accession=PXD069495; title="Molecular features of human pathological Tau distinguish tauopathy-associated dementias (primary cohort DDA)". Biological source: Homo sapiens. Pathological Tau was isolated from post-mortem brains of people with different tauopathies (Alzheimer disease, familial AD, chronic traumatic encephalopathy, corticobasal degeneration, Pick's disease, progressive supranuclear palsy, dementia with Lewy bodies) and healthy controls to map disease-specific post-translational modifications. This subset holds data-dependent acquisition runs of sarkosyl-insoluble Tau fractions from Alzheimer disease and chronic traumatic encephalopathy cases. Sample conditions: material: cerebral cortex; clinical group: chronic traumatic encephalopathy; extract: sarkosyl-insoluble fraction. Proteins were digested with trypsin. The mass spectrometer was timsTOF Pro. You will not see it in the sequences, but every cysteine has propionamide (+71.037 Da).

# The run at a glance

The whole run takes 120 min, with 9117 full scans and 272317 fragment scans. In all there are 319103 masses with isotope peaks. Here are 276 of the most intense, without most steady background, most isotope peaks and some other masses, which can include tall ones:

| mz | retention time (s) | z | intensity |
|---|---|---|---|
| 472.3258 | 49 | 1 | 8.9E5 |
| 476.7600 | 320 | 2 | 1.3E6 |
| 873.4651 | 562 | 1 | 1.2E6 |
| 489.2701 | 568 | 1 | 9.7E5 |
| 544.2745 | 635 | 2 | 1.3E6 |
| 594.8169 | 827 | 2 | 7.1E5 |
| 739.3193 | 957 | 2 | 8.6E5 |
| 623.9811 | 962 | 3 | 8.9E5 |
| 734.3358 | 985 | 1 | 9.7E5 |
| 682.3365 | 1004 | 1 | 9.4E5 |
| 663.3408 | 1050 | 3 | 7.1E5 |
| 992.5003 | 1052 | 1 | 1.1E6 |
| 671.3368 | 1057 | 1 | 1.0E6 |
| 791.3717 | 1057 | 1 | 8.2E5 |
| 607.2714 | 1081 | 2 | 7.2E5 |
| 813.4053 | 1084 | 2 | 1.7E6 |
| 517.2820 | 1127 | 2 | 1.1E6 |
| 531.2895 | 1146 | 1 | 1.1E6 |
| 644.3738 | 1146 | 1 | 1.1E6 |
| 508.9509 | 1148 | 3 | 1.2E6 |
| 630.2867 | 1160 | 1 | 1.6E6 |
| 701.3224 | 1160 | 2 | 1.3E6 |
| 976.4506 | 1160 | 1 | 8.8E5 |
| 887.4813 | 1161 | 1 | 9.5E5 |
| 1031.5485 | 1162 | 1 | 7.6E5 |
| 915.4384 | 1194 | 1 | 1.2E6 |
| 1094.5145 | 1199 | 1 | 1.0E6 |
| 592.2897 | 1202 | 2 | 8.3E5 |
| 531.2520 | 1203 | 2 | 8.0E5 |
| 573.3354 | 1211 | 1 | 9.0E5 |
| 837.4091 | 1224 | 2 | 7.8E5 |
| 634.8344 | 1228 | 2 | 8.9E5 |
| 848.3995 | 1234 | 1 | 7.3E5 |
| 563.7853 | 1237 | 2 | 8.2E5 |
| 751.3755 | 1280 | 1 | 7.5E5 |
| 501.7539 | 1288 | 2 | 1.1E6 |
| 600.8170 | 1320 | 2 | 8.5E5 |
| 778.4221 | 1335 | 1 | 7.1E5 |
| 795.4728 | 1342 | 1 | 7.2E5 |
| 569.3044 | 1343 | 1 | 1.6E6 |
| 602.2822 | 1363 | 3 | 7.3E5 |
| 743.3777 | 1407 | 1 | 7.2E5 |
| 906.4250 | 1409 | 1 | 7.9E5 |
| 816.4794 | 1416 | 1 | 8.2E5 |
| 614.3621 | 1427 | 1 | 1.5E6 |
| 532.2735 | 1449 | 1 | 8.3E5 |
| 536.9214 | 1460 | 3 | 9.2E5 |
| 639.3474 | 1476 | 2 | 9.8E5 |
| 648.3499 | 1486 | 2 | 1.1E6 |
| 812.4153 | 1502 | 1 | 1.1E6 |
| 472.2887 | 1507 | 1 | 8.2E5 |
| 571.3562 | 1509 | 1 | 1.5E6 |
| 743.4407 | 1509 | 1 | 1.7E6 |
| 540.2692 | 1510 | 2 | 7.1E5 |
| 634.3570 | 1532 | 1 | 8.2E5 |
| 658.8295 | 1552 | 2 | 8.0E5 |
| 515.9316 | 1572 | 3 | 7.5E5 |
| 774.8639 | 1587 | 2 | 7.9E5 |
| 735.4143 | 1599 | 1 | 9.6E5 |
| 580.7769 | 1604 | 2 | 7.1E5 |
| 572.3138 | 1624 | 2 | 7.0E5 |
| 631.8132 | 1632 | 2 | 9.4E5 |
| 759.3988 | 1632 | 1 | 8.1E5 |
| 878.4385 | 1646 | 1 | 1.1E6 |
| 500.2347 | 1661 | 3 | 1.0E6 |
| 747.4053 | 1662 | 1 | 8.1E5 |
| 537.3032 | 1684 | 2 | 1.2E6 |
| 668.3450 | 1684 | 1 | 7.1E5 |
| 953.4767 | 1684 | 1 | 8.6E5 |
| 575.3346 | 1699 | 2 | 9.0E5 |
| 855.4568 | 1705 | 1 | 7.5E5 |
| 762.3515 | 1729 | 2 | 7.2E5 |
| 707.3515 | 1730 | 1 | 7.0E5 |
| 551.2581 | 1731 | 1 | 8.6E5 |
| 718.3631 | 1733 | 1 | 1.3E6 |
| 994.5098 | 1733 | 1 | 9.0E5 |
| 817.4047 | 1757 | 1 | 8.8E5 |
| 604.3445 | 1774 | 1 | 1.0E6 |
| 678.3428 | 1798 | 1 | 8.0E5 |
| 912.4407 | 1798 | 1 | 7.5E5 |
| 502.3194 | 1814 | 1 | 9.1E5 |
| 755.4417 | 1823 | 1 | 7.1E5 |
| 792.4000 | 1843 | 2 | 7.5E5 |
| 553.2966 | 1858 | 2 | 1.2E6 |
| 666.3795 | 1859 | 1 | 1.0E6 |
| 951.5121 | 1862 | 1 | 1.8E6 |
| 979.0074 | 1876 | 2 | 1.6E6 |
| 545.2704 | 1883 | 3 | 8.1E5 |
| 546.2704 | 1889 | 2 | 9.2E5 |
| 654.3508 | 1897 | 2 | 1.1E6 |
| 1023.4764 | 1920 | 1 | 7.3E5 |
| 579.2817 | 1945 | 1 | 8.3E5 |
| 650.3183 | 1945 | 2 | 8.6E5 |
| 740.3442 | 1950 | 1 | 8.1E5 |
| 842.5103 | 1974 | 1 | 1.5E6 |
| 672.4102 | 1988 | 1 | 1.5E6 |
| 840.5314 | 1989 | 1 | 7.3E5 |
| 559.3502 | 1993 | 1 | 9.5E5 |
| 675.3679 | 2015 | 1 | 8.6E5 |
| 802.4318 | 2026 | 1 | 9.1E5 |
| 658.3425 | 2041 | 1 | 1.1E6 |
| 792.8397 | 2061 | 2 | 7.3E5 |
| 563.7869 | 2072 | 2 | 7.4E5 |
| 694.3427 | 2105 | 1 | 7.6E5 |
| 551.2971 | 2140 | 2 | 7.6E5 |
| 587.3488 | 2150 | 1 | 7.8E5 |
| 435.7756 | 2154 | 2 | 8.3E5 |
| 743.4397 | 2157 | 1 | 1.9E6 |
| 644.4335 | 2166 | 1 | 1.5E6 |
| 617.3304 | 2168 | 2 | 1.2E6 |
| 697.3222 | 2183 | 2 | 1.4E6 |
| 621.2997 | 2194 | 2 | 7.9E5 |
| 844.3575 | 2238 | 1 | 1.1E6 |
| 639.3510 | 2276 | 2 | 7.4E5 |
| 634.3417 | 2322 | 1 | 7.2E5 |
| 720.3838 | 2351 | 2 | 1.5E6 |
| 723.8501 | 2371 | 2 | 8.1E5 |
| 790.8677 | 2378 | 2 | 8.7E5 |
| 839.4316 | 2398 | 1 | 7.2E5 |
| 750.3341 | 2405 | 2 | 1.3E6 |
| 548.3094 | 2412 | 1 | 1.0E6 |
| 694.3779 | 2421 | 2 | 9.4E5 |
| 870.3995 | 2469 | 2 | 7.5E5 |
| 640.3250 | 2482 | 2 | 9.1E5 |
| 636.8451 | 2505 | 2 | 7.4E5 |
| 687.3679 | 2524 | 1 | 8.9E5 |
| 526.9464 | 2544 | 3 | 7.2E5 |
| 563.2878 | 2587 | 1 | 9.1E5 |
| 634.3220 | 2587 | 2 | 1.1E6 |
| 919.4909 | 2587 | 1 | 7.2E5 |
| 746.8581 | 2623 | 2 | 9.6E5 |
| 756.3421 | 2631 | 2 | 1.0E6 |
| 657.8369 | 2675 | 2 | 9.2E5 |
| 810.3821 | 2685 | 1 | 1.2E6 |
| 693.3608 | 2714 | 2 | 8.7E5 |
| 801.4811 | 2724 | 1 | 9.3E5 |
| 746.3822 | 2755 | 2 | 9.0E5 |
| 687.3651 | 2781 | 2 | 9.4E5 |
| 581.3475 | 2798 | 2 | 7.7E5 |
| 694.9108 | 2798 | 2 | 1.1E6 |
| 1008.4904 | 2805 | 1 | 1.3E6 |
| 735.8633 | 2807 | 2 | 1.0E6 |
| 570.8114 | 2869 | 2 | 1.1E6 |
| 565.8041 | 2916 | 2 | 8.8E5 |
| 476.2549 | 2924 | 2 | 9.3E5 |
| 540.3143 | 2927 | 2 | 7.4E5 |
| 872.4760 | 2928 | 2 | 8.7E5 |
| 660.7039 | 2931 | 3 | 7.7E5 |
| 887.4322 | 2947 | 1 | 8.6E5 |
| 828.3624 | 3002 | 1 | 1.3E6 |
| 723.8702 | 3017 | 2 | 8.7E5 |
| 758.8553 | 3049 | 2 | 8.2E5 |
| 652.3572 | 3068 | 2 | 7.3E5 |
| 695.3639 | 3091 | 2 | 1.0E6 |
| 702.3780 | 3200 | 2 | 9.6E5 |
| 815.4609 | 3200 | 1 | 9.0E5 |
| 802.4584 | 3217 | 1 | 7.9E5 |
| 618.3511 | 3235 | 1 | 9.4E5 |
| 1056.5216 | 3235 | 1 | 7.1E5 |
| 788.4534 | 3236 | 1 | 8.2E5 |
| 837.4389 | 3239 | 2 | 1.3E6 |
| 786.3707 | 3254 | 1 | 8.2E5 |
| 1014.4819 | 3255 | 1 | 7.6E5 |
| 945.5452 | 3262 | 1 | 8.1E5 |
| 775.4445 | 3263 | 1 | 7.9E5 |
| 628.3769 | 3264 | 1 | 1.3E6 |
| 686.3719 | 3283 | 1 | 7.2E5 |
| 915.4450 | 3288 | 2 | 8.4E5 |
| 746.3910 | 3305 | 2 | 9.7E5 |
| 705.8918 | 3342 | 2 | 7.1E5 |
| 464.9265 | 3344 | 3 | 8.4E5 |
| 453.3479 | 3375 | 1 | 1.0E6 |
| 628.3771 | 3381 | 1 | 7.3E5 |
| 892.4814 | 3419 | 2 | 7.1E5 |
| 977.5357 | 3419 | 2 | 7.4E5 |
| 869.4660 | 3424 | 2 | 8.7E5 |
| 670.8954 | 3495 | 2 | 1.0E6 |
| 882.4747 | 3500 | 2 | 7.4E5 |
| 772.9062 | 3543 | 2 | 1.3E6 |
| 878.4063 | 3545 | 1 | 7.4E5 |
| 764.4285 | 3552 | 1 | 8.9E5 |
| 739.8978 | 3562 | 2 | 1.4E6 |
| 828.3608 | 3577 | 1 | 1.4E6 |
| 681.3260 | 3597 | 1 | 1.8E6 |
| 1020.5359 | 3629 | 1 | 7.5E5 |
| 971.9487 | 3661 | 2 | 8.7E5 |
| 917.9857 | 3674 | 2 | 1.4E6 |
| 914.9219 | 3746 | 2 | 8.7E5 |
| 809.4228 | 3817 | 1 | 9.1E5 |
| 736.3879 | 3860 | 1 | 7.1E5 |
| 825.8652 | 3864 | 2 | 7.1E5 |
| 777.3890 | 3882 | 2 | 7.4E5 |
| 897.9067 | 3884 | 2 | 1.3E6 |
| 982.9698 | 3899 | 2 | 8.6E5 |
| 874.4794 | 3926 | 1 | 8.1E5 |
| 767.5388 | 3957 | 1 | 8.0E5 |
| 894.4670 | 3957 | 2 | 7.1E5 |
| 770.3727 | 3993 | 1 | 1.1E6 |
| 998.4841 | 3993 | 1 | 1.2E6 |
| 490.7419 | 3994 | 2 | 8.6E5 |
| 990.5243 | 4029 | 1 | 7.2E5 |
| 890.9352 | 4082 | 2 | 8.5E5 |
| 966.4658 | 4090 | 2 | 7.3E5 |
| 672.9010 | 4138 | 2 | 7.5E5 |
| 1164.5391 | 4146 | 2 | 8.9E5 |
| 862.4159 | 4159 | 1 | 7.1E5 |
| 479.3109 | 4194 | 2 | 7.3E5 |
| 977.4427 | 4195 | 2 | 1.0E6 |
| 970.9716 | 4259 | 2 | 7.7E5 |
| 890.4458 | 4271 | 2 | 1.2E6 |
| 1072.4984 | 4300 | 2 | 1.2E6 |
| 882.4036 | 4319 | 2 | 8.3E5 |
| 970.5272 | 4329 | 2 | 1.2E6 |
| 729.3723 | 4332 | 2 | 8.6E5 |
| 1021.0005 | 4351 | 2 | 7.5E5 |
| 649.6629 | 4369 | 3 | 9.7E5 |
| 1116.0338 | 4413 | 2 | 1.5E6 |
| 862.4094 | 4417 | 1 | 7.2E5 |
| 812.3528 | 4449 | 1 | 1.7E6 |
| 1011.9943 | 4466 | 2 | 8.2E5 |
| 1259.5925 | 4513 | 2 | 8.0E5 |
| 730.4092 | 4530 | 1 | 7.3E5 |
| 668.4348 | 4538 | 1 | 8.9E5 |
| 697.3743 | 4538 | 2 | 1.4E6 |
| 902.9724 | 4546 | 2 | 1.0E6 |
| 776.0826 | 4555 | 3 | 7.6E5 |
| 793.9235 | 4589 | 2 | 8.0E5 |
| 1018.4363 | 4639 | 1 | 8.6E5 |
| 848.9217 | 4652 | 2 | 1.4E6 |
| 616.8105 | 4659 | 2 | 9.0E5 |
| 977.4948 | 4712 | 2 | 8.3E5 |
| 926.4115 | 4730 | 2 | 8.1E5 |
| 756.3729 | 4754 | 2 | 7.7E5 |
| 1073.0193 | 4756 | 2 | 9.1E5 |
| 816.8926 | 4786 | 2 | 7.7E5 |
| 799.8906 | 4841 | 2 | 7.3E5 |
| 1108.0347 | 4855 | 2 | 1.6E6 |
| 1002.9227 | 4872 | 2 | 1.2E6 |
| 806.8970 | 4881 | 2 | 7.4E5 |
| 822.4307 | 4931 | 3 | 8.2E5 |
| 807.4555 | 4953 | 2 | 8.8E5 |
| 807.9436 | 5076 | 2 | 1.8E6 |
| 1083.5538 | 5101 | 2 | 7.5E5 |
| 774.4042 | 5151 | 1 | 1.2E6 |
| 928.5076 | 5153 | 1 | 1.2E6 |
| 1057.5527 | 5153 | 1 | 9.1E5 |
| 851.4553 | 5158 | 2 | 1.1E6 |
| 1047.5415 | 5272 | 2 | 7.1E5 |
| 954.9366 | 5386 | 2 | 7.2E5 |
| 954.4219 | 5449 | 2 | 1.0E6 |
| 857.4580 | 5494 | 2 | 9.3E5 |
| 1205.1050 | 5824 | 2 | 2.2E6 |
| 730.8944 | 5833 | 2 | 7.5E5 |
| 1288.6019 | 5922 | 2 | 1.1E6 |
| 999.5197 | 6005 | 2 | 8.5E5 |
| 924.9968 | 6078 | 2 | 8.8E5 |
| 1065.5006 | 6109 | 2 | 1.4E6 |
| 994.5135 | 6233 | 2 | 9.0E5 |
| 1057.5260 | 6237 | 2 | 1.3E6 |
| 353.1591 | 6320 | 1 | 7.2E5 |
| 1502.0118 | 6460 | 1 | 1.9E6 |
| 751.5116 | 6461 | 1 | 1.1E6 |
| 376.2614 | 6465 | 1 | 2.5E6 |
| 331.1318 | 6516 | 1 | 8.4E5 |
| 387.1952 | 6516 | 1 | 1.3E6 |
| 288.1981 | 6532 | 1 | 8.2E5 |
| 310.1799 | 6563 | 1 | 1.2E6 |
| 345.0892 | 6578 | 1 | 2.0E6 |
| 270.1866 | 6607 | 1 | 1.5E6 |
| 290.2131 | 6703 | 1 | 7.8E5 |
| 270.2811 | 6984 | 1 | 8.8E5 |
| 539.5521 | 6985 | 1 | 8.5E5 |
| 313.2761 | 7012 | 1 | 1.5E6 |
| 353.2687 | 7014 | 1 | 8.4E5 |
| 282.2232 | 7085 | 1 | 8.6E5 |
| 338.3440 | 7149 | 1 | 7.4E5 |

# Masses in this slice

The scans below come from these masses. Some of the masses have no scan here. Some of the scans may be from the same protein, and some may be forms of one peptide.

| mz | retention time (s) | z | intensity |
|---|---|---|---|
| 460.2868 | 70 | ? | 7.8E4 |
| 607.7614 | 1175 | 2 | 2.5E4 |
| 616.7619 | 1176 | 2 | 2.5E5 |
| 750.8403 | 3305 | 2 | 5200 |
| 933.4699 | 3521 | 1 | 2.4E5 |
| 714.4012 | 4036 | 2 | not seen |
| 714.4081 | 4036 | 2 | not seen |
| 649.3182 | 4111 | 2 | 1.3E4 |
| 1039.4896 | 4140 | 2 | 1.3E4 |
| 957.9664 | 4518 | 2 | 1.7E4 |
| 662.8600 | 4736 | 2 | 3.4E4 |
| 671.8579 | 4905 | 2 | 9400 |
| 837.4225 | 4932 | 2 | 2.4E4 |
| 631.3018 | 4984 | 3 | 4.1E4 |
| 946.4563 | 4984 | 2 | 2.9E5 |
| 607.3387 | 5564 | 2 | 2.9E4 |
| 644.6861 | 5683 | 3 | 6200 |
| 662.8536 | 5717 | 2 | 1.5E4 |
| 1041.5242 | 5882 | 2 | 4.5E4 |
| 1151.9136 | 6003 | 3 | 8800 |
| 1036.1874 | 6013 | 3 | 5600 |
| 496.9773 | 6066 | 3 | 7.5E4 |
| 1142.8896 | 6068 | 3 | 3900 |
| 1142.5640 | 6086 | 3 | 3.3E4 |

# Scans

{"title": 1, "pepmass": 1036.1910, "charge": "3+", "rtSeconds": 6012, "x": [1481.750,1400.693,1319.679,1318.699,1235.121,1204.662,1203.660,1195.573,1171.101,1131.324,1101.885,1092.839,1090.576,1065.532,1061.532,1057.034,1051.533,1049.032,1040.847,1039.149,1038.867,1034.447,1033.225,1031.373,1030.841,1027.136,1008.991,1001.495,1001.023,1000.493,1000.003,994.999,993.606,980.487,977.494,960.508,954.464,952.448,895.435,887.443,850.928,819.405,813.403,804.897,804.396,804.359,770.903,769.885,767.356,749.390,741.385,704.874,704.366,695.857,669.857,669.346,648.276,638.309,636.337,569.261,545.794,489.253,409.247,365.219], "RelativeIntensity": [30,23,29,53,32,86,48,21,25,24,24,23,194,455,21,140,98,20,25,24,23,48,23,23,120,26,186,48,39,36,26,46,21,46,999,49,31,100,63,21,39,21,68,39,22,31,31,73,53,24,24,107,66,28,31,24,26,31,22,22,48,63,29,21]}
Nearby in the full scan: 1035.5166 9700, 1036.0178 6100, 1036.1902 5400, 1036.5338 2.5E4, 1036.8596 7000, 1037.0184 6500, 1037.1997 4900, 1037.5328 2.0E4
Candidates, best first:
1) PSSPVLHELTFQAMSYDLLPIENDVYK 90%
Fragment annotation: y3 at 409.247 | y8^2 at 489.253 | y9^2 at 545.794 | y5 at 638.309 | b13-NH3^2 at 695.857 | b13^2 at 704.366 | b13^2+i at 704.874 | y12^2 at 741.385 | y6 at 767.356 | b14^2 at 769.885 | b15-H2O^2 at 804.396 | b15-NH3^2 at 804.897 | b15^2 at 813.403 | b17^2 at 952.448 | b9 at 960.508 | y8 at 977.494 | b18^2 at 1008.991 | b19^2 at 1065.532 | y9 at 1090.576 | y10 at 1203.660 | b22^2 at 1235.121 | y11 at 1318.699 | y12 at 1481.750

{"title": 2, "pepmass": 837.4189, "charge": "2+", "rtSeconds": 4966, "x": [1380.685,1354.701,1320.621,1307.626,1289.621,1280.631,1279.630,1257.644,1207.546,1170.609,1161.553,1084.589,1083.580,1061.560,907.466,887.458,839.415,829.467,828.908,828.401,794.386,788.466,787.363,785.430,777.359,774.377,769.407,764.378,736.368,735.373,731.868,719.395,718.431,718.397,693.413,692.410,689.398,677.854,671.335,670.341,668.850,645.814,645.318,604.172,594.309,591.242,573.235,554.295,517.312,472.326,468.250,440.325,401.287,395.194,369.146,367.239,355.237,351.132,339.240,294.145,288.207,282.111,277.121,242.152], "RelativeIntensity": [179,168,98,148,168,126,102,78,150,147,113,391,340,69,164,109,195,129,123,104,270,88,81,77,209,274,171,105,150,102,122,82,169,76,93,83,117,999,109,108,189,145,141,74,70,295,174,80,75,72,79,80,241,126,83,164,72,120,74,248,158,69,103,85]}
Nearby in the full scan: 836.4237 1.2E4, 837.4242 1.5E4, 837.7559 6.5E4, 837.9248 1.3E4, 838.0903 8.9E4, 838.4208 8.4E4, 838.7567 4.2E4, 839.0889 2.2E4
Candidates, best first:
1) GFDPSSPVLHELTFQ 99%
Fragment annotation: y2-NH3 at 277.121 | y2 at 294.145 | y3 at 395.194 | b6-H2O at 573.235 | b6 at 591.242 | y12-H2O^2 at 668.850 | y12^2 at 677.854 | int. PVLHEL at 689.398 | y13^2 at 735.373 | b14^2 at 764.378 | y6 at 774.377 | b8 at 787.363 | prec-H2O^2 at 828.401 | prec-NH3^2 at 828.908 | y7 at 887.458 | y9 at 1083.580 | y9+i at 1084.589 | y10 at 1170.609 | y11 at 1257.644 | b12 at 1279.630 | b12+i at 1280.631 | y12 at 1354.701 | b13 at 1380.685

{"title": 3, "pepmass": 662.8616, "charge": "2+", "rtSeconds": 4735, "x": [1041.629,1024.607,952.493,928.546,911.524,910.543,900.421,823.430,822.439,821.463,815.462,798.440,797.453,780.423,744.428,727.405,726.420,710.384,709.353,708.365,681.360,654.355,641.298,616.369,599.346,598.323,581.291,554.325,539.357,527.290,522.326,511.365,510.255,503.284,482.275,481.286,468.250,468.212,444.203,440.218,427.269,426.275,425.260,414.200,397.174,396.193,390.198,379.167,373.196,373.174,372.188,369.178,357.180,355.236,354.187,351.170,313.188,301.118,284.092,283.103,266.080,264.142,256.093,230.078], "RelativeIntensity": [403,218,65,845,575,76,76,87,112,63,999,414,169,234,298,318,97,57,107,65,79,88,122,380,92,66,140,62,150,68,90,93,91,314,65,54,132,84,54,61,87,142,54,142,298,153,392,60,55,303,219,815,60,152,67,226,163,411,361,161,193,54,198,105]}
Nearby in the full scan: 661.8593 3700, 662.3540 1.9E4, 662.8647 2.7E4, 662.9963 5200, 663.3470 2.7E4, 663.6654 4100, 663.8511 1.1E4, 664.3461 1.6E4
Candidates, best first:
1) DN[Ammonia-loss]ALLAQLIQDK 45%
2) DNALLAQ[Ammonia-loss]LIQDK 10%
Localization is not certain.
Fragment annotation under the best match: a3 at 256.093 | b3-H2O at 266.080 | b3 at 284.092 | int. LAQ at 313.188 | int. QLI at 355.236 | int. IQD at 357.180 | a4 at 369.178 | y3-H2O at 372.188 | y3-NH3 at 373.174 | b4-H2O at 379.167 | y3 at 390.198 | b4 at 397.174 | int. LLAQ at 426.275 | y4 at 503.284 | b5 at 510.255 | b6 at 581.291 | y5-NH3 at 599.346 | y5 at 616.369 | prec-NH3^2 at 654.355 | a7 at 681.360 | b7 at 709.353 | y6-H2O at 726.420 | y6-NH3 at 727.405 | y6 at 744.428 | y7-H2O at 797.453 | y7-NH3 at 798.440 | y7 at 815.462 | b8 at 822.439 | y8-H2O at 910.543 | y8-NH3 at 911.524 | y8 at 928.546 | y9-NH3 at 1024.607 | y9 at 1041.629

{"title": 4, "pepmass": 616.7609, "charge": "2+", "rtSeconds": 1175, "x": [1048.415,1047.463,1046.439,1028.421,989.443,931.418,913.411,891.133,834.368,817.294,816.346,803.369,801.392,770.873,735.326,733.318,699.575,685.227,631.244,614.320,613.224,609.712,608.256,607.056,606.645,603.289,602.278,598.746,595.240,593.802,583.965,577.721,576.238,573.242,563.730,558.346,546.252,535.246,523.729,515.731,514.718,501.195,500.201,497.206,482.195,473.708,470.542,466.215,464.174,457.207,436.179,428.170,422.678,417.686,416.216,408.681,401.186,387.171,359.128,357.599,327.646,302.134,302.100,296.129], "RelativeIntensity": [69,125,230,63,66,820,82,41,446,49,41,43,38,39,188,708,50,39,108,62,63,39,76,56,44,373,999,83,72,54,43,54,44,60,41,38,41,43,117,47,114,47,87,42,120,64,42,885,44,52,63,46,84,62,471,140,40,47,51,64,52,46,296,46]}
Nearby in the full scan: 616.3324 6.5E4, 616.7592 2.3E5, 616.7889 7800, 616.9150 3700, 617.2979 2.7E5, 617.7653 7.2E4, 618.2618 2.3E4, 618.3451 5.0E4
Candidates, best first:
1) ADDPTMGEGPDK 99%
Fragment annotation: b3 at 302.100 | int. PTMG at 387.171 | y8-H2O^2 at 408.681 | y4 at 416.216 | y8^2 at 417.686 | y9-H2O^2 at 457.207 | y9^2 at 466.215 | b5-H2O at 482.195 | b5 at 500.201 | y10-H2O^2 at 514.718 | y10^2 at 523.729 | y6 at 602.278 | prec-NH3^2 at 608.256 | b6-H2O at 613.224 | b6 at 631.244 | y7 at 733.318 | y8-H2O at 816.346 | b8 at 817.294 | y8 at 834.368 | y9-H2O at 913.411 | y9 at 931.418 | y10-H2O at 1028.421 | y10 at 1046.439

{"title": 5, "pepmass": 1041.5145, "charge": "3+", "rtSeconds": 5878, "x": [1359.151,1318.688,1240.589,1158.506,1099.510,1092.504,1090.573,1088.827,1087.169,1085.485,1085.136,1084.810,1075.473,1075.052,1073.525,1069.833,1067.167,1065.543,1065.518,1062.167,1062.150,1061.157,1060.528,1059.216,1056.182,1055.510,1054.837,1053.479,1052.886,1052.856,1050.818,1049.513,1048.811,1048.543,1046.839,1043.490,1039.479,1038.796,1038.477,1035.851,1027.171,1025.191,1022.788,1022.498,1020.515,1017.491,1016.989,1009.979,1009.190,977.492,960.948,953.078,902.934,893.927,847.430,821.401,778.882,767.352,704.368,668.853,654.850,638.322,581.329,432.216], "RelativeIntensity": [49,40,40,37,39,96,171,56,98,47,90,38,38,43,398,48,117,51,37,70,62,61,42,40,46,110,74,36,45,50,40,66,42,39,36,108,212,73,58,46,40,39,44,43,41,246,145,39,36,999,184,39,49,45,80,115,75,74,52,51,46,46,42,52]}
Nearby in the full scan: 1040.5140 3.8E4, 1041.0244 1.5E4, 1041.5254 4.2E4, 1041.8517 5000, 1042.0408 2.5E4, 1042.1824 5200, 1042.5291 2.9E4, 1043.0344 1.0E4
Compared with scan 1, this peptide measures about 15.97 Da heavier. Recurring here: that scan's b13^2, y5, y6, y8, y9 and y11. Shifted by that mass, divided by the ion's charge: scan 1's b15^2 to 821.401, b18^2 to 1016.989, b19^2 to 1073.525.
Candidates, best first:
1) PSSPVLHELTFQAM[Oxidation]SYDLLPIENDVYK 90%
Fragment annotation: y7-NH3^2 at 432.216 | b6 at 581.329 | y5 at 638.322 | b12^2 at 668.853 | b13^2 at 704.368 | y6 at 767.352 | b15^2 at 821.401 | b8 at 847.430 | y15^2 at 893.927 | b16^2 at 902.934 | y8 at 977.492 | b18^2 at 1016.989 | b18^2+i at 1017.491 | y17-H2O^2 at 1022.498 | prec-NH3^3 at 1035.851 | b19^2 at 1073.525 | y9 at 1090.573 | y11 at 1318.688

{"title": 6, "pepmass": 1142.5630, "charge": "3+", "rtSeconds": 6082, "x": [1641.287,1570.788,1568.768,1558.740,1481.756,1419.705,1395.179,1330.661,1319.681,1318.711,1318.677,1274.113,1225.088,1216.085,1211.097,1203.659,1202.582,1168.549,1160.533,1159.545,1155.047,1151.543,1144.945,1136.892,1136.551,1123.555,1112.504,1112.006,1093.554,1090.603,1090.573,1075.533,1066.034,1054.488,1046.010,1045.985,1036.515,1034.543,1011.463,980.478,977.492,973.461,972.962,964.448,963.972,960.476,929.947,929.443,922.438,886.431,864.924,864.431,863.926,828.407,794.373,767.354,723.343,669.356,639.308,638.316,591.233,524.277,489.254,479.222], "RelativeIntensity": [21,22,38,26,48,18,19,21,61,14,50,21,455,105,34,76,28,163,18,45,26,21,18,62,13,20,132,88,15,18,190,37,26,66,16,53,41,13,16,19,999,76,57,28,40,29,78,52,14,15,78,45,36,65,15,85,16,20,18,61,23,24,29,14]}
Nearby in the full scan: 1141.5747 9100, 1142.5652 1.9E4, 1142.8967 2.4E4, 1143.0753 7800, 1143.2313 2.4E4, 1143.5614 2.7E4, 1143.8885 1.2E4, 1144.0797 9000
Against scan 1, this peptide measures about 319.12 Da heavier. Shared peaks include that scan's y5, y6, y8, y8^2, y9, y10, y11 and y12. Shifted by that mass, divided by the ion's charge: scan 1's b13^2 to 863.926 (b16^2 here), b14^2 to 929.443 (b17^2 here), b15^2 to 972.962 (b18^2 here), b17^2 to 1112.006 (b20^2 here), b18^2 to 1168.549 (b21^2 here).
Candidates, best first:
1) GFDPSSPVLHELTFQAMSYDLLPIENDVYK 90%
Fragment annotation: y8^2 at 489.254 | y4 at 524.277 | b6 at 591.233 | y5 at 638.316 | y6 at 767.354 | b15^2 at 828.407 | b16^2 at 863.926 | b16^2+i at 864.431 | b16^2+2i at 864.924 | b17^2 at 929.443 | b17^2+i at 929.947 | y8-NH3 at 960.476 | b18-NH3^2 at 964.448 | b18^2 at 972.962 | b18^2+i at 973.461 | y8 at 977.492 | b19-NH3^2 at 1045.985 | b19^2 at 1054.488 | y9 at 1090.573 | b20^2 at 1112.006 | b20^2+i at 1112.504 | y29^3 at 1123.555 | prec-H2O^3 at 1136.551 | prec-NH3^3 at 1136.892 | b21-H2O^2 at 1159.545 | b21^2 at 1168.549 | y10 at 1203.659 | b22-H2O^2 at 1216.085 | b22^2 at 1225.088 | y11 at 1318.677 | y11+i at 1319.681 | y12 at 1481.756 | b28^2 at 1558.740 | y13 at 1568.768

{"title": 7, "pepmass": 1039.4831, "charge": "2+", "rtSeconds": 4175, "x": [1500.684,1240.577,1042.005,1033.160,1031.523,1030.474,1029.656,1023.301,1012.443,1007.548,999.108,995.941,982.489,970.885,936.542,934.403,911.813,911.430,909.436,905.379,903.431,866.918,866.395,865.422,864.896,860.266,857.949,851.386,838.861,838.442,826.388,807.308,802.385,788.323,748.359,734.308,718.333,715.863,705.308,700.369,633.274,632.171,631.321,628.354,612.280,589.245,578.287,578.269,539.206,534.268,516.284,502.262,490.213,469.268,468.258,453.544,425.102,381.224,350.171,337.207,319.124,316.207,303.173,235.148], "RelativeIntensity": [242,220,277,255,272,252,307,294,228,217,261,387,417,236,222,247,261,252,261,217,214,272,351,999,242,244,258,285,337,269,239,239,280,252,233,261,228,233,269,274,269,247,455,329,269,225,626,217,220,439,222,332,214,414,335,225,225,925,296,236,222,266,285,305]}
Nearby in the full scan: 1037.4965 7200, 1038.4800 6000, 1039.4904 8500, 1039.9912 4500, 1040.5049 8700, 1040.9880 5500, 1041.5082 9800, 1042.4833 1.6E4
Candidates, best first:
1) VYSLDSADSFQSFYSPHK 85%
Fragment annotation: a2 at 235.148 | b3 at 350.171 | y3 at 381.224 | y4 at 468.258 | b5 at 578.287 | y5 at 631.321 | b7-H2O at 718.333 | b8 at 851.386 | y15^2 at 864.896 | y7 at 865.422 | prec-H2O^2 at 1030.474 | y13 at 1500.684

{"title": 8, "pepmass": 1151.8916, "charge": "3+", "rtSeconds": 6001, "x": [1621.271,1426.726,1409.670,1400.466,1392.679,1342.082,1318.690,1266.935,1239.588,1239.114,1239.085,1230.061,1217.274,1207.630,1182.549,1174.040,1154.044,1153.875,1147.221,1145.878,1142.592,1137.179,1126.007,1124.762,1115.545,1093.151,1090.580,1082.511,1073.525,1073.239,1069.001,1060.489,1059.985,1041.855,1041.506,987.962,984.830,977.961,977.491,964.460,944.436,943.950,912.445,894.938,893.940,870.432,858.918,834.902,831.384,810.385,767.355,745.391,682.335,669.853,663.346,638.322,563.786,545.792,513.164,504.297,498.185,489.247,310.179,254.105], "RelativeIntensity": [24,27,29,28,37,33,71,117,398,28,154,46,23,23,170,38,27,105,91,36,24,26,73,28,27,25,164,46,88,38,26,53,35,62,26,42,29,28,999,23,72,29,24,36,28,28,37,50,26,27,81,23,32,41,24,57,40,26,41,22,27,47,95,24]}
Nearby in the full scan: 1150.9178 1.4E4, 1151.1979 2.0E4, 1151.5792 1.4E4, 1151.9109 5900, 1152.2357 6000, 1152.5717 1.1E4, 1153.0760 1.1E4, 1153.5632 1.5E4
Candidates, best first: no confident match

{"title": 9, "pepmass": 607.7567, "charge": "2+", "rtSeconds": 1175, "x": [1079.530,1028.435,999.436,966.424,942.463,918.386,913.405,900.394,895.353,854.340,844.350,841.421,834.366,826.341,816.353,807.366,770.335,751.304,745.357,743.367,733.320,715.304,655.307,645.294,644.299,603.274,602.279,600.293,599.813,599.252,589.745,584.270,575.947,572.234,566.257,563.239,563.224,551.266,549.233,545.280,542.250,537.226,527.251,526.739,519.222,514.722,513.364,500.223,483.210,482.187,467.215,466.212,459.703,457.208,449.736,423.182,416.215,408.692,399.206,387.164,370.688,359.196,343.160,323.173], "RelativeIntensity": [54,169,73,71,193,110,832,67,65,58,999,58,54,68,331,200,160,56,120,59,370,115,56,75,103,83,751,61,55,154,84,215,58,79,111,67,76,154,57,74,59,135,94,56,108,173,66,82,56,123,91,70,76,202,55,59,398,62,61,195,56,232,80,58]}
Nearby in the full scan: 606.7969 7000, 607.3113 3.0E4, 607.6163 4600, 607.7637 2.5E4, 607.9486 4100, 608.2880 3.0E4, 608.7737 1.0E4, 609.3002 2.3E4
Candidates, best first: unknown

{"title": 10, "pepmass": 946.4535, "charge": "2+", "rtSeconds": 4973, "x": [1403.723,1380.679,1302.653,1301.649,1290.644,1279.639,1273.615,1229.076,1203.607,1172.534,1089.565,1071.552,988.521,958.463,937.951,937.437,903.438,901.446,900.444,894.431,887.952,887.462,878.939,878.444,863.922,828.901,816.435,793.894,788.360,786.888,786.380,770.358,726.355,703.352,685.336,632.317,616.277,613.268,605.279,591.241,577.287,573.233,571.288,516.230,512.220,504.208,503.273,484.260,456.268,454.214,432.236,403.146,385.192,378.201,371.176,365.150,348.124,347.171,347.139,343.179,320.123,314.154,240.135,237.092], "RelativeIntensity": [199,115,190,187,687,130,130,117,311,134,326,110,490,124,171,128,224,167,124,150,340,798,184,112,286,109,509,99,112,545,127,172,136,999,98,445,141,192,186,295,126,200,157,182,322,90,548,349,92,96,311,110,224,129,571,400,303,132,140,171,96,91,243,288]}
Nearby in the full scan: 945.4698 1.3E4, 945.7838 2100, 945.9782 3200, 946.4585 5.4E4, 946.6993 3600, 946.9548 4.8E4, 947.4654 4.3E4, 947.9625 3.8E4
Relative to scan 2, the neutral mass is about 218.07 Da heavier. Recurring here: that scan's b6, b12 and b13. Shifted by that mass, divided by the ion's charge: scan 2's y2 to 512.220 (y4 here), y3 to 613.268 (y5 here), y9 to 1301.649 (y11 here), y12^2 to 786.888 (y14^2 here).
Candidates, best first:
1) GFDPSSPVLHELTFQAM[Oxidation] 99%
Fragment annotation: y2 at 237.092 | b3 at 320.123 | y3-H2O at 347.139 | int. FQA at 347.171 | y3-NH3 at 348.124 | y3 at 365.150 | b5 at 504.208 | y4 at 512.220 | b6-H2O at 573.233 | b6 at 591.241 | y5 at 613.268 | y6 at 726.355 | y14^2 at 786.888 | b16^2 at 863.922 | b9 at 900.444 | prec-H2O^2 at 937.437 | prec-NH3^2 at 937.951 | b12 at 1279.639 | y11 at 1301.649 | y11+i at 1302.653 | b13 at 1380.679

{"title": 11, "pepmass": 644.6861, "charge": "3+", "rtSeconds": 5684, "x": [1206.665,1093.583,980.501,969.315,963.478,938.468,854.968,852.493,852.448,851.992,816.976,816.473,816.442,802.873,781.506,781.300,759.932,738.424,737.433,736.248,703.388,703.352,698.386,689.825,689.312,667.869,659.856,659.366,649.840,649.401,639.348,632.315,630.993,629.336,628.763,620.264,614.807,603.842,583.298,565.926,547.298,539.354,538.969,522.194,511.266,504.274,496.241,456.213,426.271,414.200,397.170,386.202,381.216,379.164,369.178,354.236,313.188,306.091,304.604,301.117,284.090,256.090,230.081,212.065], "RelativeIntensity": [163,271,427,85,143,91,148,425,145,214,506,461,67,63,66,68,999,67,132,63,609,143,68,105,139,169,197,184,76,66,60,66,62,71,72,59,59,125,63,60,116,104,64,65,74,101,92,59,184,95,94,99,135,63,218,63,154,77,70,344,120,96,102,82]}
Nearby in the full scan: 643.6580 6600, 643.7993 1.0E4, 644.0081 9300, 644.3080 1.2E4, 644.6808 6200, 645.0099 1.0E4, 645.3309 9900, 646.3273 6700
Candidates, best first:
1) DNALLAQLIQDKLDAYK 99%
Fragment annotation: b2-H2O at 212.065 | b2 at 230.081 | b3-NH3 at 284.090 | b3 at 301.117 | int. LAQ at 313.188 | y3 at 381.216 | a4 at 386.202 | b4-NH3 at 397.170 | b4 at 414.200 | int. LLAQ at 426.271 | y4 at 496.241 | y9^2 at 547.298 | y10^2 at 603.842 | y11^2 at 667.869 | y12^2 at 703.388 | y13^2 at 759.932 | y14^2 at 816.473 | y14^2+i at 816.976 | y15^2 at 851.992 | y7 at 852.448 | y15^2+i at 852.493 | y8-NH3 at 963.478 | y8 at 980.501 | y9 at 1093.583 | y10 at 1206.665

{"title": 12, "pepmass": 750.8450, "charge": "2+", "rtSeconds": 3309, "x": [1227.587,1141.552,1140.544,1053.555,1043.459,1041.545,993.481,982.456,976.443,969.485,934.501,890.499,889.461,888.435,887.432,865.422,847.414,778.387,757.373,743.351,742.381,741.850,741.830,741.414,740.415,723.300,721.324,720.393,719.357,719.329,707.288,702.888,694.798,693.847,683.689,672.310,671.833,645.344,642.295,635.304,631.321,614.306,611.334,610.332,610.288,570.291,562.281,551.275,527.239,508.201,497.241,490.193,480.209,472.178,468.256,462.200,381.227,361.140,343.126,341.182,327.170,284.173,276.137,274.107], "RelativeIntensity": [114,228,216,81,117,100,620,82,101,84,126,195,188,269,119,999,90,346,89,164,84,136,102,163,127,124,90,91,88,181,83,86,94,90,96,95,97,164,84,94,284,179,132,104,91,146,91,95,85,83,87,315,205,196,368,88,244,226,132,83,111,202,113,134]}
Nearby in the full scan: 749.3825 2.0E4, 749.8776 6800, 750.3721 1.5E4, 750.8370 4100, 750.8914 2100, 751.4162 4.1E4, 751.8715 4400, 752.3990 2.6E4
Against scan 7, the neutral mass is about 577.28 Da lighter. Recurring here: that scan's y3, y4, y5 and y7. Moved by the same mass: scan 7's b8 to 274.107 (b3 here).
Candidates, best first:
1) SADSFQSFYSPHK 99%
Fragment annotation: b3 at 274.107 | int. FQ at 276.137 | y2 at 284.173 | b4-H2O at 343.126 | b4 at 361.140 | y3 at 381.227 | y4 at 468.256 | a5 at 480.209 | b5-H2O at 490.193 | y8^2 at 497.241 | b5 at 508.201 | y5 at 631.321 | b7 at 723.300 | prec-H2O^2 at 741.830 | y6 at 778.387 | y7-H2O at 847.414 | y7 at 865.422 | y8-NH3 at 976.443 | y8 at 993.481 | y9 at 1140.544 | y9+i at 1141.552 | y10 at 1227.587

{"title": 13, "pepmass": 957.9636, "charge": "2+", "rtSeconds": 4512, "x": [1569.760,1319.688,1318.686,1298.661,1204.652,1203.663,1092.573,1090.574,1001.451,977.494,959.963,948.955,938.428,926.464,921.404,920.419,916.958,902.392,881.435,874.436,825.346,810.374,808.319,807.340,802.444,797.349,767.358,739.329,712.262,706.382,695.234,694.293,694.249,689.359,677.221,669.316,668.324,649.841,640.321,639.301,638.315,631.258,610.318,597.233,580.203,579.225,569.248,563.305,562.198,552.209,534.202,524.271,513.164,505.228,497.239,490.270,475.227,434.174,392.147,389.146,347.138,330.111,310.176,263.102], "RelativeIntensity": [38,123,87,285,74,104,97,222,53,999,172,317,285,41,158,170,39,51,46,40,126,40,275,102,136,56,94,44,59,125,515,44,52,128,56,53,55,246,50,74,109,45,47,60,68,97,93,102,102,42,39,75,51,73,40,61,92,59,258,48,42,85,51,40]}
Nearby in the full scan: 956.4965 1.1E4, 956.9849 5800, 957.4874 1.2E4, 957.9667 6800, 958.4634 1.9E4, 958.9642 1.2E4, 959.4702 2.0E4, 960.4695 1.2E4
Compared with scan 5, this peptide measures about 1207.61 Da lighter. Shared peaks include that scan's y5, y6, y8, y9 and y11.
Candidates, best first:
1) QAM[Oxidation]SYDLLPIENDVYK 99%
Fragment annotation: y2 at 310.176 | b3-NH3 at 330.111 | b3 at 347.138 | b4 at 434.174 | int. M[Oxidation]SYD at 513.164 | y4 at 524.271 | b5-H2O at 579.225 | b5-NH3 at 580.203 | b5 at 597.233 | y5 at 638.315 | int. PIENDV at 668.324 | b6-H2O at 694.249 | b6-NH3 at 695.234 | b6 at 712.262 | y6 at 767.358 | a7 at 797.349 | b7-H2O at 807.340 | b7-NH3 at 808.319 | b7 at 825.346 | b8-CH4SO at 874.436 | b8-H2O at 920.419 | b8-NH3 at 921.404 | b8 at 938.428 | prec-H2O^2 at 948.955 | y8 at 977.494 | y9 at 1090.574 | y10 at 1203.663 | y11 at 1318.686 | y11+i at 1319.688

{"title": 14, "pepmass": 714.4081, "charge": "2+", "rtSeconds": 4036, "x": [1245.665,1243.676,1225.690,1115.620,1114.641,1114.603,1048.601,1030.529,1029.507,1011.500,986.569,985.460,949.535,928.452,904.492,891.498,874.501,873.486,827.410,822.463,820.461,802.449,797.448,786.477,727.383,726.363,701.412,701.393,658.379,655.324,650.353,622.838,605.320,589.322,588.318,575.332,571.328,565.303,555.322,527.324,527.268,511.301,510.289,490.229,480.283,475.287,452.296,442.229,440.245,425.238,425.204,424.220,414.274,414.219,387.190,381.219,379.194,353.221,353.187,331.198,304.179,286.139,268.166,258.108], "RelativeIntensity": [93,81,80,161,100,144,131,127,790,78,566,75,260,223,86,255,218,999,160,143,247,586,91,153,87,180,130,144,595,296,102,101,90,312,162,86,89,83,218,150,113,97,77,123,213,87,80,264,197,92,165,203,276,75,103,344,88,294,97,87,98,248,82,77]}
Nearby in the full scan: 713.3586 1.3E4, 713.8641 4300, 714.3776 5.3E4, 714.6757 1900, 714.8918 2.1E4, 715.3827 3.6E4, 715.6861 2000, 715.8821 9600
Candidates, best first:
1) LAEQIATLCAT[Dehydrated]LK 85%
Fragment annotation: int. AT[Dehydrated]L at 268.166 | y4 at 414.274 | b4-H2O at 424.220 | b4-NH3 at 425.204 | b4 at 442.229 | b5 at 555.322 | y5 at 588.318 | y6 at 701.393 | y7 at 802.449 | b8-H2O at 822.463 | y8 at 873.486 | y9 at 986.569 | y10 at 1114.641 | y11 at 1243.676

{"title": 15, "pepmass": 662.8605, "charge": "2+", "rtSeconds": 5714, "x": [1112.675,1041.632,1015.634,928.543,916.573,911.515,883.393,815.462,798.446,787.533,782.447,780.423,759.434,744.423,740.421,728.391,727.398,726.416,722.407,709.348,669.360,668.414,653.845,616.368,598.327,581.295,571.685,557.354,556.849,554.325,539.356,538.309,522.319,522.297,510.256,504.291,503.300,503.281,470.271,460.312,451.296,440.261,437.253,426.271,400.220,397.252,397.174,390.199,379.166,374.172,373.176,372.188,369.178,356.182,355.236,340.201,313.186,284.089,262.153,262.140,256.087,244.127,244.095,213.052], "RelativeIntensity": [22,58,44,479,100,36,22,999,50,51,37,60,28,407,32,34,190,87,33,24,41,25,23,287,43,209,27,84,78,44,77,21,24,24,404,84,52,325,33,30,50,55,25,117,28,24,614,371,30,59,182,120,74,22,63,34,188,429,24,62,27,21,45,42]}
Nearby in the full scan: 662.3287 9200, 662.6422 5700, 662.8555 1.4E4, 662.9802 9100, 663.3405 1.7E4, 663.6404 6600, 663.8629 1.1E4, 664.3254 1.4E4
Candidates, best first:
1) DN[Ammonia-loss]ALLAQLIQDK 75%
Fragment annotation: b2 at 213.052 | int. QD at 244.095 | y2-H2O at 244.127 | y2 at 262.140 | b3 at 284.089 | int. LAQ at 313.186 | int. QLI at 355.236 | a4 at 369.178 | y3-H2O at 372.188 | y3-NH3 at 373.176 | b4-H2O at 379.166 | y3 at 390.199 | b4 at 397.174 | int. LLAQ at 426.271 | y4 at 503.281 | b5 at 510.256 | b6 at 581.295 | y5 at 616.368 | prec-H2O^2 at 653.845 | b7 at 709.348 | y6-H2O at 726.416 | y6-NH3 at 727.398 | y6 at 744.423 | y7-NH3 at 798.446 | y7 at 815.462 | y8-NH3 at 911.515 | y8 at 928.543 | y9 at 1041.632 | y10 at 1112.675

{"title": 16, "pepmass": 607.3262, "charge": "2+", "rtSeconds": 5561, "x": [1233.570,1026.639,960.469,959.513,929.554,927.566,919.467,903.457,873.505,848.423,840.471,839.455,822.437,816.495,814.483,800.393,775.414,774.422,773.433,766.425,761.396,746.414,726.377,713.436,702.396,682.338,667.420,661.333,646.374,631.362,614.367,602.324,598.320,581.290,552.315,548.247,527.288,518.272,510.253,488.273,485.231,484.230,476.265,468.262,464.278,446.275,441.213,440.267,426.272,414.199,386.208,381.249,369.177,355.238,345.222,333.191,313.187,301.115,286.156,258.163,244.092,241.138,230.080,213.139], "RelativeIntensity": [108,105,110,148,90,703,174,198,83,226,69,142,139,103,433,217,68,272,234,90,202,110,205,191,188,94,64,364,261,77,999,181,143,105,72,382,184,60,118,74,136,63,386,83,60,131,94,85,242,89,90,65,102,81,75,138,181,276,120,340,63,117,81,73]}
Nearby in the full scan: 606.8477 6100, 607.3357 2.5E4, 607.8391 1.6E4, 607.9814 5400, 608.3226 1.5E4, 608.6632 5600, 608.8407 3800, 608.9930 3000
Against scan 11, this peptide measures about 718.40 Da lighter. Recurring here: scan 11's b2, b3 and b4. Moved by the same mass: that scan's y10 to 488.273 (y4 here).
Candidates, best first:
1) DNALLAQLIQD 90%
Fragment annotation: b2 at 230.080 | y2-H2O at 244.092 | b3 at 301.115 | b4 at 414.199 | y4 at 488.273 | b5-NH3 at 510.253 | b5 at 527.288 | b6-NH3 at 581.290 | b6 at 598.320 | b7 at 726.377 | b8-NH3 at 822.437 | b8 at 839.455

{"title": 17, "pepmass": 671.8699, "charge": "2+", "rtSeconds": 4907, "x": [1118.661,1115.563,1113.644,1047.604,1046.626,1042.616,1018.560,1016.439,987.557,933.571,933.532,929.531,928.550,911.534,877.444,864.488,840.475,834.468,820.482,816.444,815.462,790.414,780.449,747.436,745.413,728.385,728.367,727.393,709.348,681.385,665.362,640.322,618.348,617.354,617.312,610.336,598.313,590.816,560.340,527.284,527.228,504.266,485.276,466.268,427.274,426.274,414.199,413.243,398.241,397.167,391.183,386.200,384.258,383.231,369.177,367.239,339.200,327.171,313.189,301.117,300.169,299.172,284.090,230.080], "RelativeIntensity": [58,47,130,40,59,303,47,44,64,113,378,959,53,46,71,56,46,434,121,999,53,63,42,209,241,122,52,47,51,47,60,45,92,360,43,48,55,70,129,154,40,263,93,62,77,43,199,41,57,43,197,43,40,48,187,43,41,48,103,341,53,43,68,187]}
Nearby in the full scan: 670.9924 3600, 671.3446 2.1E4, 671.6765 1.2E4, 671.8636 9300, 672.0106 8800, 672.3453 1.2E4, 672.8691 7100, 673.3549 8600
Compared with scan 16, this peptide measures about 129.09 Da heavier. Recurring here: that scan's b2, b3, b4, b5 and b6. Moved by the same mass: that scan's y4 to 617.354 (y5 here).
Candidates, best first:
1) DNALLAQLIQ[Deamidated]DK 98%
Fragment annotation: b2 at 230.080 | b3-NH3 at 284.090 | int. NAL at 299.172 | b3 at 301.117 | int. LAQ at 313.189 | y3 at 391.183 | b4-NH3 at 397.167 | b4 at 414.199 | int. LLAQ at 426.274 | y4 at 504.266 | b5 at 527.284 | b6 at 598.313 | y5 at 617.354 | b7-NH3 at 709.348 | y6-H2O at 727.393 | y6-NH3 at 728.385 | y6 at 745.413 | y7 at 816.444 | y8-H2O at 911.534 | y8 at 929.531 | y9 at 1042.616 | y10 at 1113.644

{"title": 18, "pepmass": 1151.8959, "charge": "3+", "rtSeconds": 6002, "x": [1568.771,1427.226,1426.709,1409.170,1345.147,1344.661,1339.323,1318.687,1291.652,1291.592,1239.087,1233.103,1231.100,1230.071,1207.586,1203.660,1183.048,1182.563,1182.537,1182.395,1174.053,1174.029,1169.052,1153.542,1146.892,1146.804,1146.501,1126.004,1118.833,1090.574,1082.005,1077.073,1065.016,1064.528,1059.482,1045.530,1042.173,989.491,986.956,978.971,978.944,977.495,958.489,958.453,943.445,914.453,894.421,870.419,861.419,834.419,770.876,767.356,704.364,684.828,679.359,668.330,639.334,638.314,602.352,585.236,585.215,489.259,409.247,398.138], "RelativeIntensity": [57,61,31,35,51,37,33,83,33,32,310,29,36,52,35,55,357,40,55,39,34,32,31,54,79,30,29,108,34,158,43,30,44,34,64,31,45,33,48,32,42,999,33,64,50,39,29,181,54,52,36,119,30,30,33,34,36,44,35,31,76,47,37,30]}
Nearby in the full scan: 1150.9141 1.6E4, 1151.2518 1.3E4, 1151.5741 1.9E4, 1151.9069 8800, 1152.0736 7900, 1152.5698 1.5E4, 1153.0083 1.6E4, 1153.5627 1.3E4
Candidates, best first:
1) [Formyl]-GFDPSSPVLHELTFQAMSYDLLPIENDVYK 10%
2) GFDPS[Formyl]SPVLHELTFQAMSYDLLPIENDVYK 5%
3) GFDPSS[Formyl]PVLHELTFQAMSYDLLPIENDVYK 5%
Localization is not certain.
Fragment annotation under the best match: y3 at 409.247 | y5 at 638.314 | y6 at 767.356 | b17^2 at 943.445 | y8 at 977.495 | b18^2 at 986.956 | b19-H2O^2 at 1059.482 | y18-H2O^2 at 1065.016 | y9 at 1090.574 | b20^2 at 1126.004 | b21-NH3^2 at 1174.029 | b21^2 at 1182.537 | y10 at 1203.660 | b22-H2O^2 at 1230.071 | b22^2 at 1239.087 | y11 at 1318.687 | y13 at 1568.771

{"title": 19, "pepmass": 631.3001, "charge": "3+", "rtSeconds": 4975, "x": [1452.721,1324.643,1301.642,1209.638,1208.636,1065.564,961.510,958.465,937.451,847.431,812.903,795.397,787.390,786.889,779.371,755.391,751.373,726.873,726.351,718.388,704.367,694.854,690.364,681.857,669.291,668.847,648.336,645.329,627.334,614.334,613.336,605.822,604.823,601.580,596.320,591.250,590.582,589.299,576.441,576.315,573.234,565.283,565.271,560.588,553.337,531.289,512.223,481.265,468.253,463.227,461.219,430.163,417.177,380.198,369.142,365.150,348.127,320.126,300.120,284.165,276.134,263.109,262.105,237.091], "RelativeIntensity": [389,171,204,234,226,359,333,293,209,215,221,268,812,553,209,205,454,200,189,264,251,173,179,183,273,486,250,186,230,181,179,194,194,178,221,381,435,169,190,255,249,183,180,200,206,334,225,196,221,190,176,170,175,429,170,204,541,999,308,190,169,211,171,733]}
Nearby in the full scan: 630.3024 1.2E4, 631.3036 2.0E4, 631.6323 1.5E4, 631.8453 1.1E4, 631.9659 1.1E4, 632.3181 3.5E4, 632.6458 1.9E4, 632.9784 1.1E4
Same neutral mass as scan 10, at another charge and at about the same time. The peaks in common include that scan's b3, b6, y2, y3, y4, y6, y11 and y14^2.
Candidates, best first:
1) GFDPSSPVLHELTFQAM[Oxidation] 99%
Fragment annotation: y2 at 237.091 | int. DPS at 300.120 | b3 at 320.126 | y3-NH3 at 348.127 | y3 at 365.150 | b4 at 417.177 | y4 at 512.223 | b6-H2O at 573.234 | int. PVLHE at 576.315 | b6 at 591.250 | y12^2 at 694.854 | y6 at 726.351 | y14^2 at 786.889 | y14^2+i at 787.390 | y11 at 1301.642

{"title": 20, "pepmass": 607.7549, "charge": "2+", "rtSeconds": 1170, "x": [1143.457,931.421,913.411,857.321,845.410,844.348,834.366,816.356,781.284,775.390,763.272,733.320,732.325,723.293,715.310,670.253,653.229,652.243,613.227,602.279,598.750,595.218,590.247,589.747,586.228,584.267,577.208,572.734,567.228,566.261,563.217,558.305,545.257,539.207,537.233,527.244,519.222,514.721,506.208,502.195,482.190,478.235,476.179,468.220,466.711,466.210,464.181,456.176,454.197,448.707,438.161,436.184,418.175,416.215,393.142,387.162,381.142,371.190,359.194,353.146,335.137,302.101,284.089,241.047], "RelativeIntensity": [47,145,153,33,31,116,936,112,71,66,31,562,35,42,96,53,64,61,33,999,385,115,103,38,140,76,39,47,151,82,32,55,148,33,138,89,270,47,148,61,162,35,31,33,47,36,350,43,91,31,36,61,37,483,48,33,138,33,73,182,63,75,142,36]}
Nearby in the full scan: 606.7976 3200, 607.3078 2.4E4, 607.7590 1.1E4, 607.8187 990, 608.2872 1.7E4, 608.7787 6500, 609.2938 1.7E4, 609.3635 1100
Compared with scan 4, this peptide measures about 18.01 Da lighter. Shared peaks include scan 4's y4, y6, y7, y8, y9 and y9^2. Shifted by that mass, divided by the ion's charge: that scan's b3 to 284.089, b5 to 482.190, b6 to 613.227, y10^2 to 514.721.
Candidates, best first:
1) ADD[Dehydrated]PTMGEGPDK 80%
2) AD[Dehydrated]DPTMGEGPDK 10%
Localization is not certain.
Fragment annotation under the best match: b3 at 284.089 | a4 at 353.146 | y3 at 359.194 | b4 at 381.142 | y4 at 416.215 | a5 at 454.197 | b5-H2O at 464.181 | y9^2 at 466.210 | b5 at 482.190 | y10-NH3^2 at 506.208 | y10^2 at 514.721 | y5-H2O at 527.244 | y5 at 545.257 | y6-H2O at 584.267 | b6-H2O at 595.218 | prec-H2O^2 at 598.750 | y6 at 602.279 | b6 at 613.227 | b7-H2O at 652.243 | b7 at 670.253 | y7-H2O at 715.310 | y7 at 733.320 | b8-H2O at 781.284 | y8-H2O at 816.356 | y8 at 834.366 | y9-H2O at 913.411 | y9 at 931.421 | y11 at 1143.457

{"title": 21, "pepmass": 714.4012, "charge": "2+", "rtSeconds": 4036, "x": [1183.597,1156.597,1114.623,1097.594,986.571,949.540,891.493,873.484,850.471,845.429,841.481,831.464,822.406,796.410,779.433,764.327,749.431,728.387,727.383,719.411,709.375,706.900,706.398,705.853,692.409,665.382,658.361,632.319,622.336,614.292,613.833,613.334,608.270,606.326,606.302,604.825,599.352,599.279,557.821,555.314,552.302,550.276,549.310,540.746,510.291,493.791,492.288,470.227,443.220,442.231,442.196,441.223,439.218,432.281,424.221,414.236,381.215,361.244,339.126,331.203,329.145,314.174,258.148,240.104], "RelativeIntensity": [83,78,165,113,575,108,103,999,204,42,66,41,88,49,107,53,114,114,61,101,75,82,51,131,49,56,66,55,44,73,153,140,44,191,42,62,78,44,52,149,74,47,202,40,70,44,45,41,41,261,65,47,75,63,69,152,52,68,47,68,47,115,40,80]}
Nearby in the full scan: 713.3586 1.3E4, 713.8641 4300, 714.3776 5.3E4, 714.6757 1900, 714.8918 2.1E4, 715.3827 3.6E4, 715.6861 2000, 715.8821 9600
The same precursor as scan 14 and at about the same time. A modification may sit on another residue here, which would move the fragments between the two sites. The peaks in common include scan 14's b4, b5, y8, y9 and y10.
Candidates, best first:
1) LAEQIAT[Dehydrated]LCATLK 90%
Fragment annotation: b3 at 314.174 | int. AEQ at 329.145 | y3 at 361.244 | a4 at 414.236 | b4-H2O at 424.221 | y4 at 432.281 | b4 at 442.231 | y9^2 at 493.791 | y10-NH3^2 at 549.310 | b5 at 555.314 | y10^2 at 557.821 | y5 at 606.326 | y11-H2O^2 at 613.334 | y11-NH3^2 at 613.833 | y11^2 at 622.336 | b7 at 709.375 | y6 at 719.411 | y8 at 873.484 | y9 at 986.571 | y10-NH3 at 1097.594 | y10 at 1114.623

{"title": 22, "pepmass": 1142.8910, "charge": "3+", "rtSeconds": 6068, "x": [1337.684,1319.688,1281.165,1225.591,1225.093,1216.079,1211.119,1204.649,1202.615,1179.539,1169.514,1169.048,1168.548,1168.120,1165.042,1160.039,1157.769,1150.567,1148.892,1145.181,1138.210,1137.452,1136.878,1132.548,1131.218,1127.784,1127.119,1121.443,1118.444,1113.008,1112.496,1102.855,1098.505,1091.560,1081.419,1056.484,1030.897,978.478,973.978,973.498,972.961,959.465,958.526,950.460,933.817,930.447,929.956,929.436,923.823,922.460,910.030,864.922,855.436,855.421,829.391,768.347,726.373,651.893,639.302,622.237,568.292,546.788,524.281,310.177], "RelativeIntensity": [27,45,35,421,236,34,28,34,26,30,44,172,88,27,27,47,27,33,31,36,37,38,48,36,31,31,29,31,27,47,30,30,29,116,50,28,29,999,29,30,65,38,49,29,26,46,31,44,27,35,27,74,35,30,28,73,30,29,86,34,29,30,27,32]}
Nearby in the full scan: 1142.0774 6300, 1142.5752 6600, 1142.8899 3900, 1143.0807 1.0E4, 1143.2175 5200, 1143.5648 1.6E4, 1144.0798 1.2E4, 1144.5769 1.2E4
Against scan 6, the neutral mass is about 0.98 Da heavier. Recurring here: scan 6's b17^2, b18^2, b21^2, b22^2 and y4. Moved by the same mass: that scan's y5 to 639.302, y6 to 768.347, y8 to 978.478, y9 to 1091.560, y10 to 1204.649.
Candidates, best first:
1) GFDPSSPVLHELTFQAMSYDLLPIEN[Deamidated]DVYK 85%
Fragment annotation: y2 at 310.177 | y4 at 524.281 | y5 at 639.302 | y6 at 768.347 | b16-NH3^2 at 855.421 | b17^2 at 929.436 | y16^2 at 950.460 | b18^2 at 972.961 | y8 at 978.478 | y9 at 1091.560 | prec-H2O^3 at 1136.878 | b21-NH3^2 at 1160.039 | b21^2 at 1168.548 | b21^2+i at 1169.048 | y10 at 1204.649 | b22-H2O^2 at 1216.079 | b22^2 at 1225.093 | b22^2+i at 1225.591 | y11 at 1319.688

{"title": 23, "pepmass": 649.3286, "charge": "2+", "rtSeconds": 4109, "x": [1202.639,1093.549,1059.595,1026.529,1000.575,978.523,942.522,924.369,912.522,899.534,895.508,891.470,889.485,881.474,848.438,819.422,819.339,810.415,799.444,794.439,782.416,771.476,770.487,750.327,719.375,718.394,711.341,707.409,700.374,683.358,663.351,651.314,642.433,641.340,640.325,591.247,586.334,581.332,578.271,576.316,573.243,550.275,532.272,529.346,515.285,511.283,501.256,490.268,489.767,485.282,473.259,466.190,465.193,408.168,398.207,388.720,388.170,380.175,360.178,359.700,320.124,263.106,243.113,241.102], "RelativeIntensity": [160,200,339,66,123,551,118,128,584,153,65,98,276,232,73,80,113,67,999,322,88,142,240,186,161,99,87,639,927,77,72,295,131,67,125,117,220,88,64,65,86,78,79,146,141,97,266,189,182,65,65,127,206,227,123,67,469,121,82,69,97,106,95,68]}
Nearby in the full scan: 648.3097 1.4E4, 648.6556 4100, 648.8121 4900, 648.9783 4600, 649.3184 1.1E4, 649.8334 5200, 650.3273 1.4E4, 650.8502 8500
Relative to scan 2, this peptide measures about 376.18 Da lighter. Shared peaks include scan 2's b6. Moved by the same mass: that scan's y6 to 398.207 (y3 here), y7 to 511.283 (y4 here), y9 to 707.409 (y6 here), y10 to 794.439 (y7 here), y11 to 881.474 (y8 here).
Candidates, best first:
1) GFDPSSPVLHEL 99%
Fragment annotation: b3 at 320.124 | y7-H2O^2 at 388.720 | y3 at 398.207 | y9^2 at 489.767 | y9^2+i at 490.268 | y4 at 511.283 | int. PVLHE at 576.316 | int. PSSPVL at 581.332 | b6 at 591.247 | prec-H2O^2 at 640.325 | y6 at 707.409 | y7 at 794.439 | y8 at 881.474 | y9 at 978.523 | y10 at 1093.549

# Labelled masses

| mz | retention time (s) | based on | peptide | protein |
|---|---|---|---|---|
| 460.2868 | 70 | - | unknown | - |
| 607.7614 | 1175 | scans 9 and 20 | ADD[Dehydrated]PTMGEGPDK (site uncertain) | STXBP1 |
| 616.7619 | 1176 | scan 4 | ADDPTMGEGPDK | STXBP1 |
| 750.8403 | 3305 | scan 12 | SADSFQSFYSPHK | STXBP1 |
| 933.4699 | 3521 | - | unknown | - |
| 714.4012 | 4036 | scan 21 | LAEQIAT[Dehydrated]LCATLK | STXBP1 |
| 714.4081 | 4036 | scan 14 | LAEQIATLCAT[Dehydrated]LK | STXBP1 |
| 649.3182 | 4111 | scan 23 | GFDPSSPVLHEL | STXBP1 |
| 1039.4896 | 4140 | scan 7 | VYSLDSADSFQSFYSPHK | STXBP1 |
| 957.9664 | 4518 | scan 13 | QAM[Oxidation]SYDLLPIENDVYK | STXBP1 |
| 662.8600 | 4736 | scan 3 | DN[Ammonia-loss]ALLAQLIQDK (only a guess) | STXBP1, if the peptide is right |
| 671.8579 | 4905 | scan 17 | DNALLAQLIQ[Deamidated]DK | STXBP1 |
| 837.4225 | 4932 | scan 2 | GFDPSSPVLHELTFQ | STXBP1 |
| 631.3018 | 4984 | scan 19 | GFDPSSPVLHELTFQAM[Oxidation] | STXBP1 |
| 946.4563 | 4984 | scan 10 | GFDPSSPVLHELTFQAM[Oxidation] | STXBP1 |
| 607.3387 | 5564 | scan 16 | DNALLAQLIQD | STXBP1 |
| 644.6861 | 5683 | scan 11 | DNALLAQLIQDKLDAYK | STXBP1 |
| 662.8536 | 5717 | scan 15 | DN[Ammonia-loss]ALLAQLIQDK (uncertain) | STXBP1, if the peptide is right |
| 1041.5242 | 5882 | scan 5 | PSSPVLHELTFQAM[Oxidation]SYDLLPIENDVYK | STXBP1 |
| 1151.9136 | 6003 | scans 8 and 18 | [Formyl]-GFDPSSPVLHELTFQAMSYDLLPIENDVYK (only a guess) | STXBP1, if the peptide is right |
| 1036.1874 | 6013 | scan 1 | PSSPVLHELTFQAMSYDLLPIENDVYK | STXBP1 |
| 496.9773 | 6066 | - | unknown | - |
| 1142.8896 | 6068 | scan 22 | GFDPSSPVLHELTFQAMSYDLLPIEN[Deamidated]DVYK | STXBP1 |
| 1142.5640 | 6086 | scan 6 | GFDPSSPVLHELTFQAMSYDLLPIENDVYK | STXBP1 |

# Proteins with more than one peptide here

- Scans 1, 2, 4, 5, 6, 7, 10, 11, 12, 13, 14, 16, 17, 19, 20, 21, 22 and 23: 13 peptides of Syntaxin-binding protein 1 (STXBP1, P61764). These scans cover residues 144-161, 172-184, 197-225 and 236-265 of its 594 residues. Scans 3, 15 and 18 may belong here too.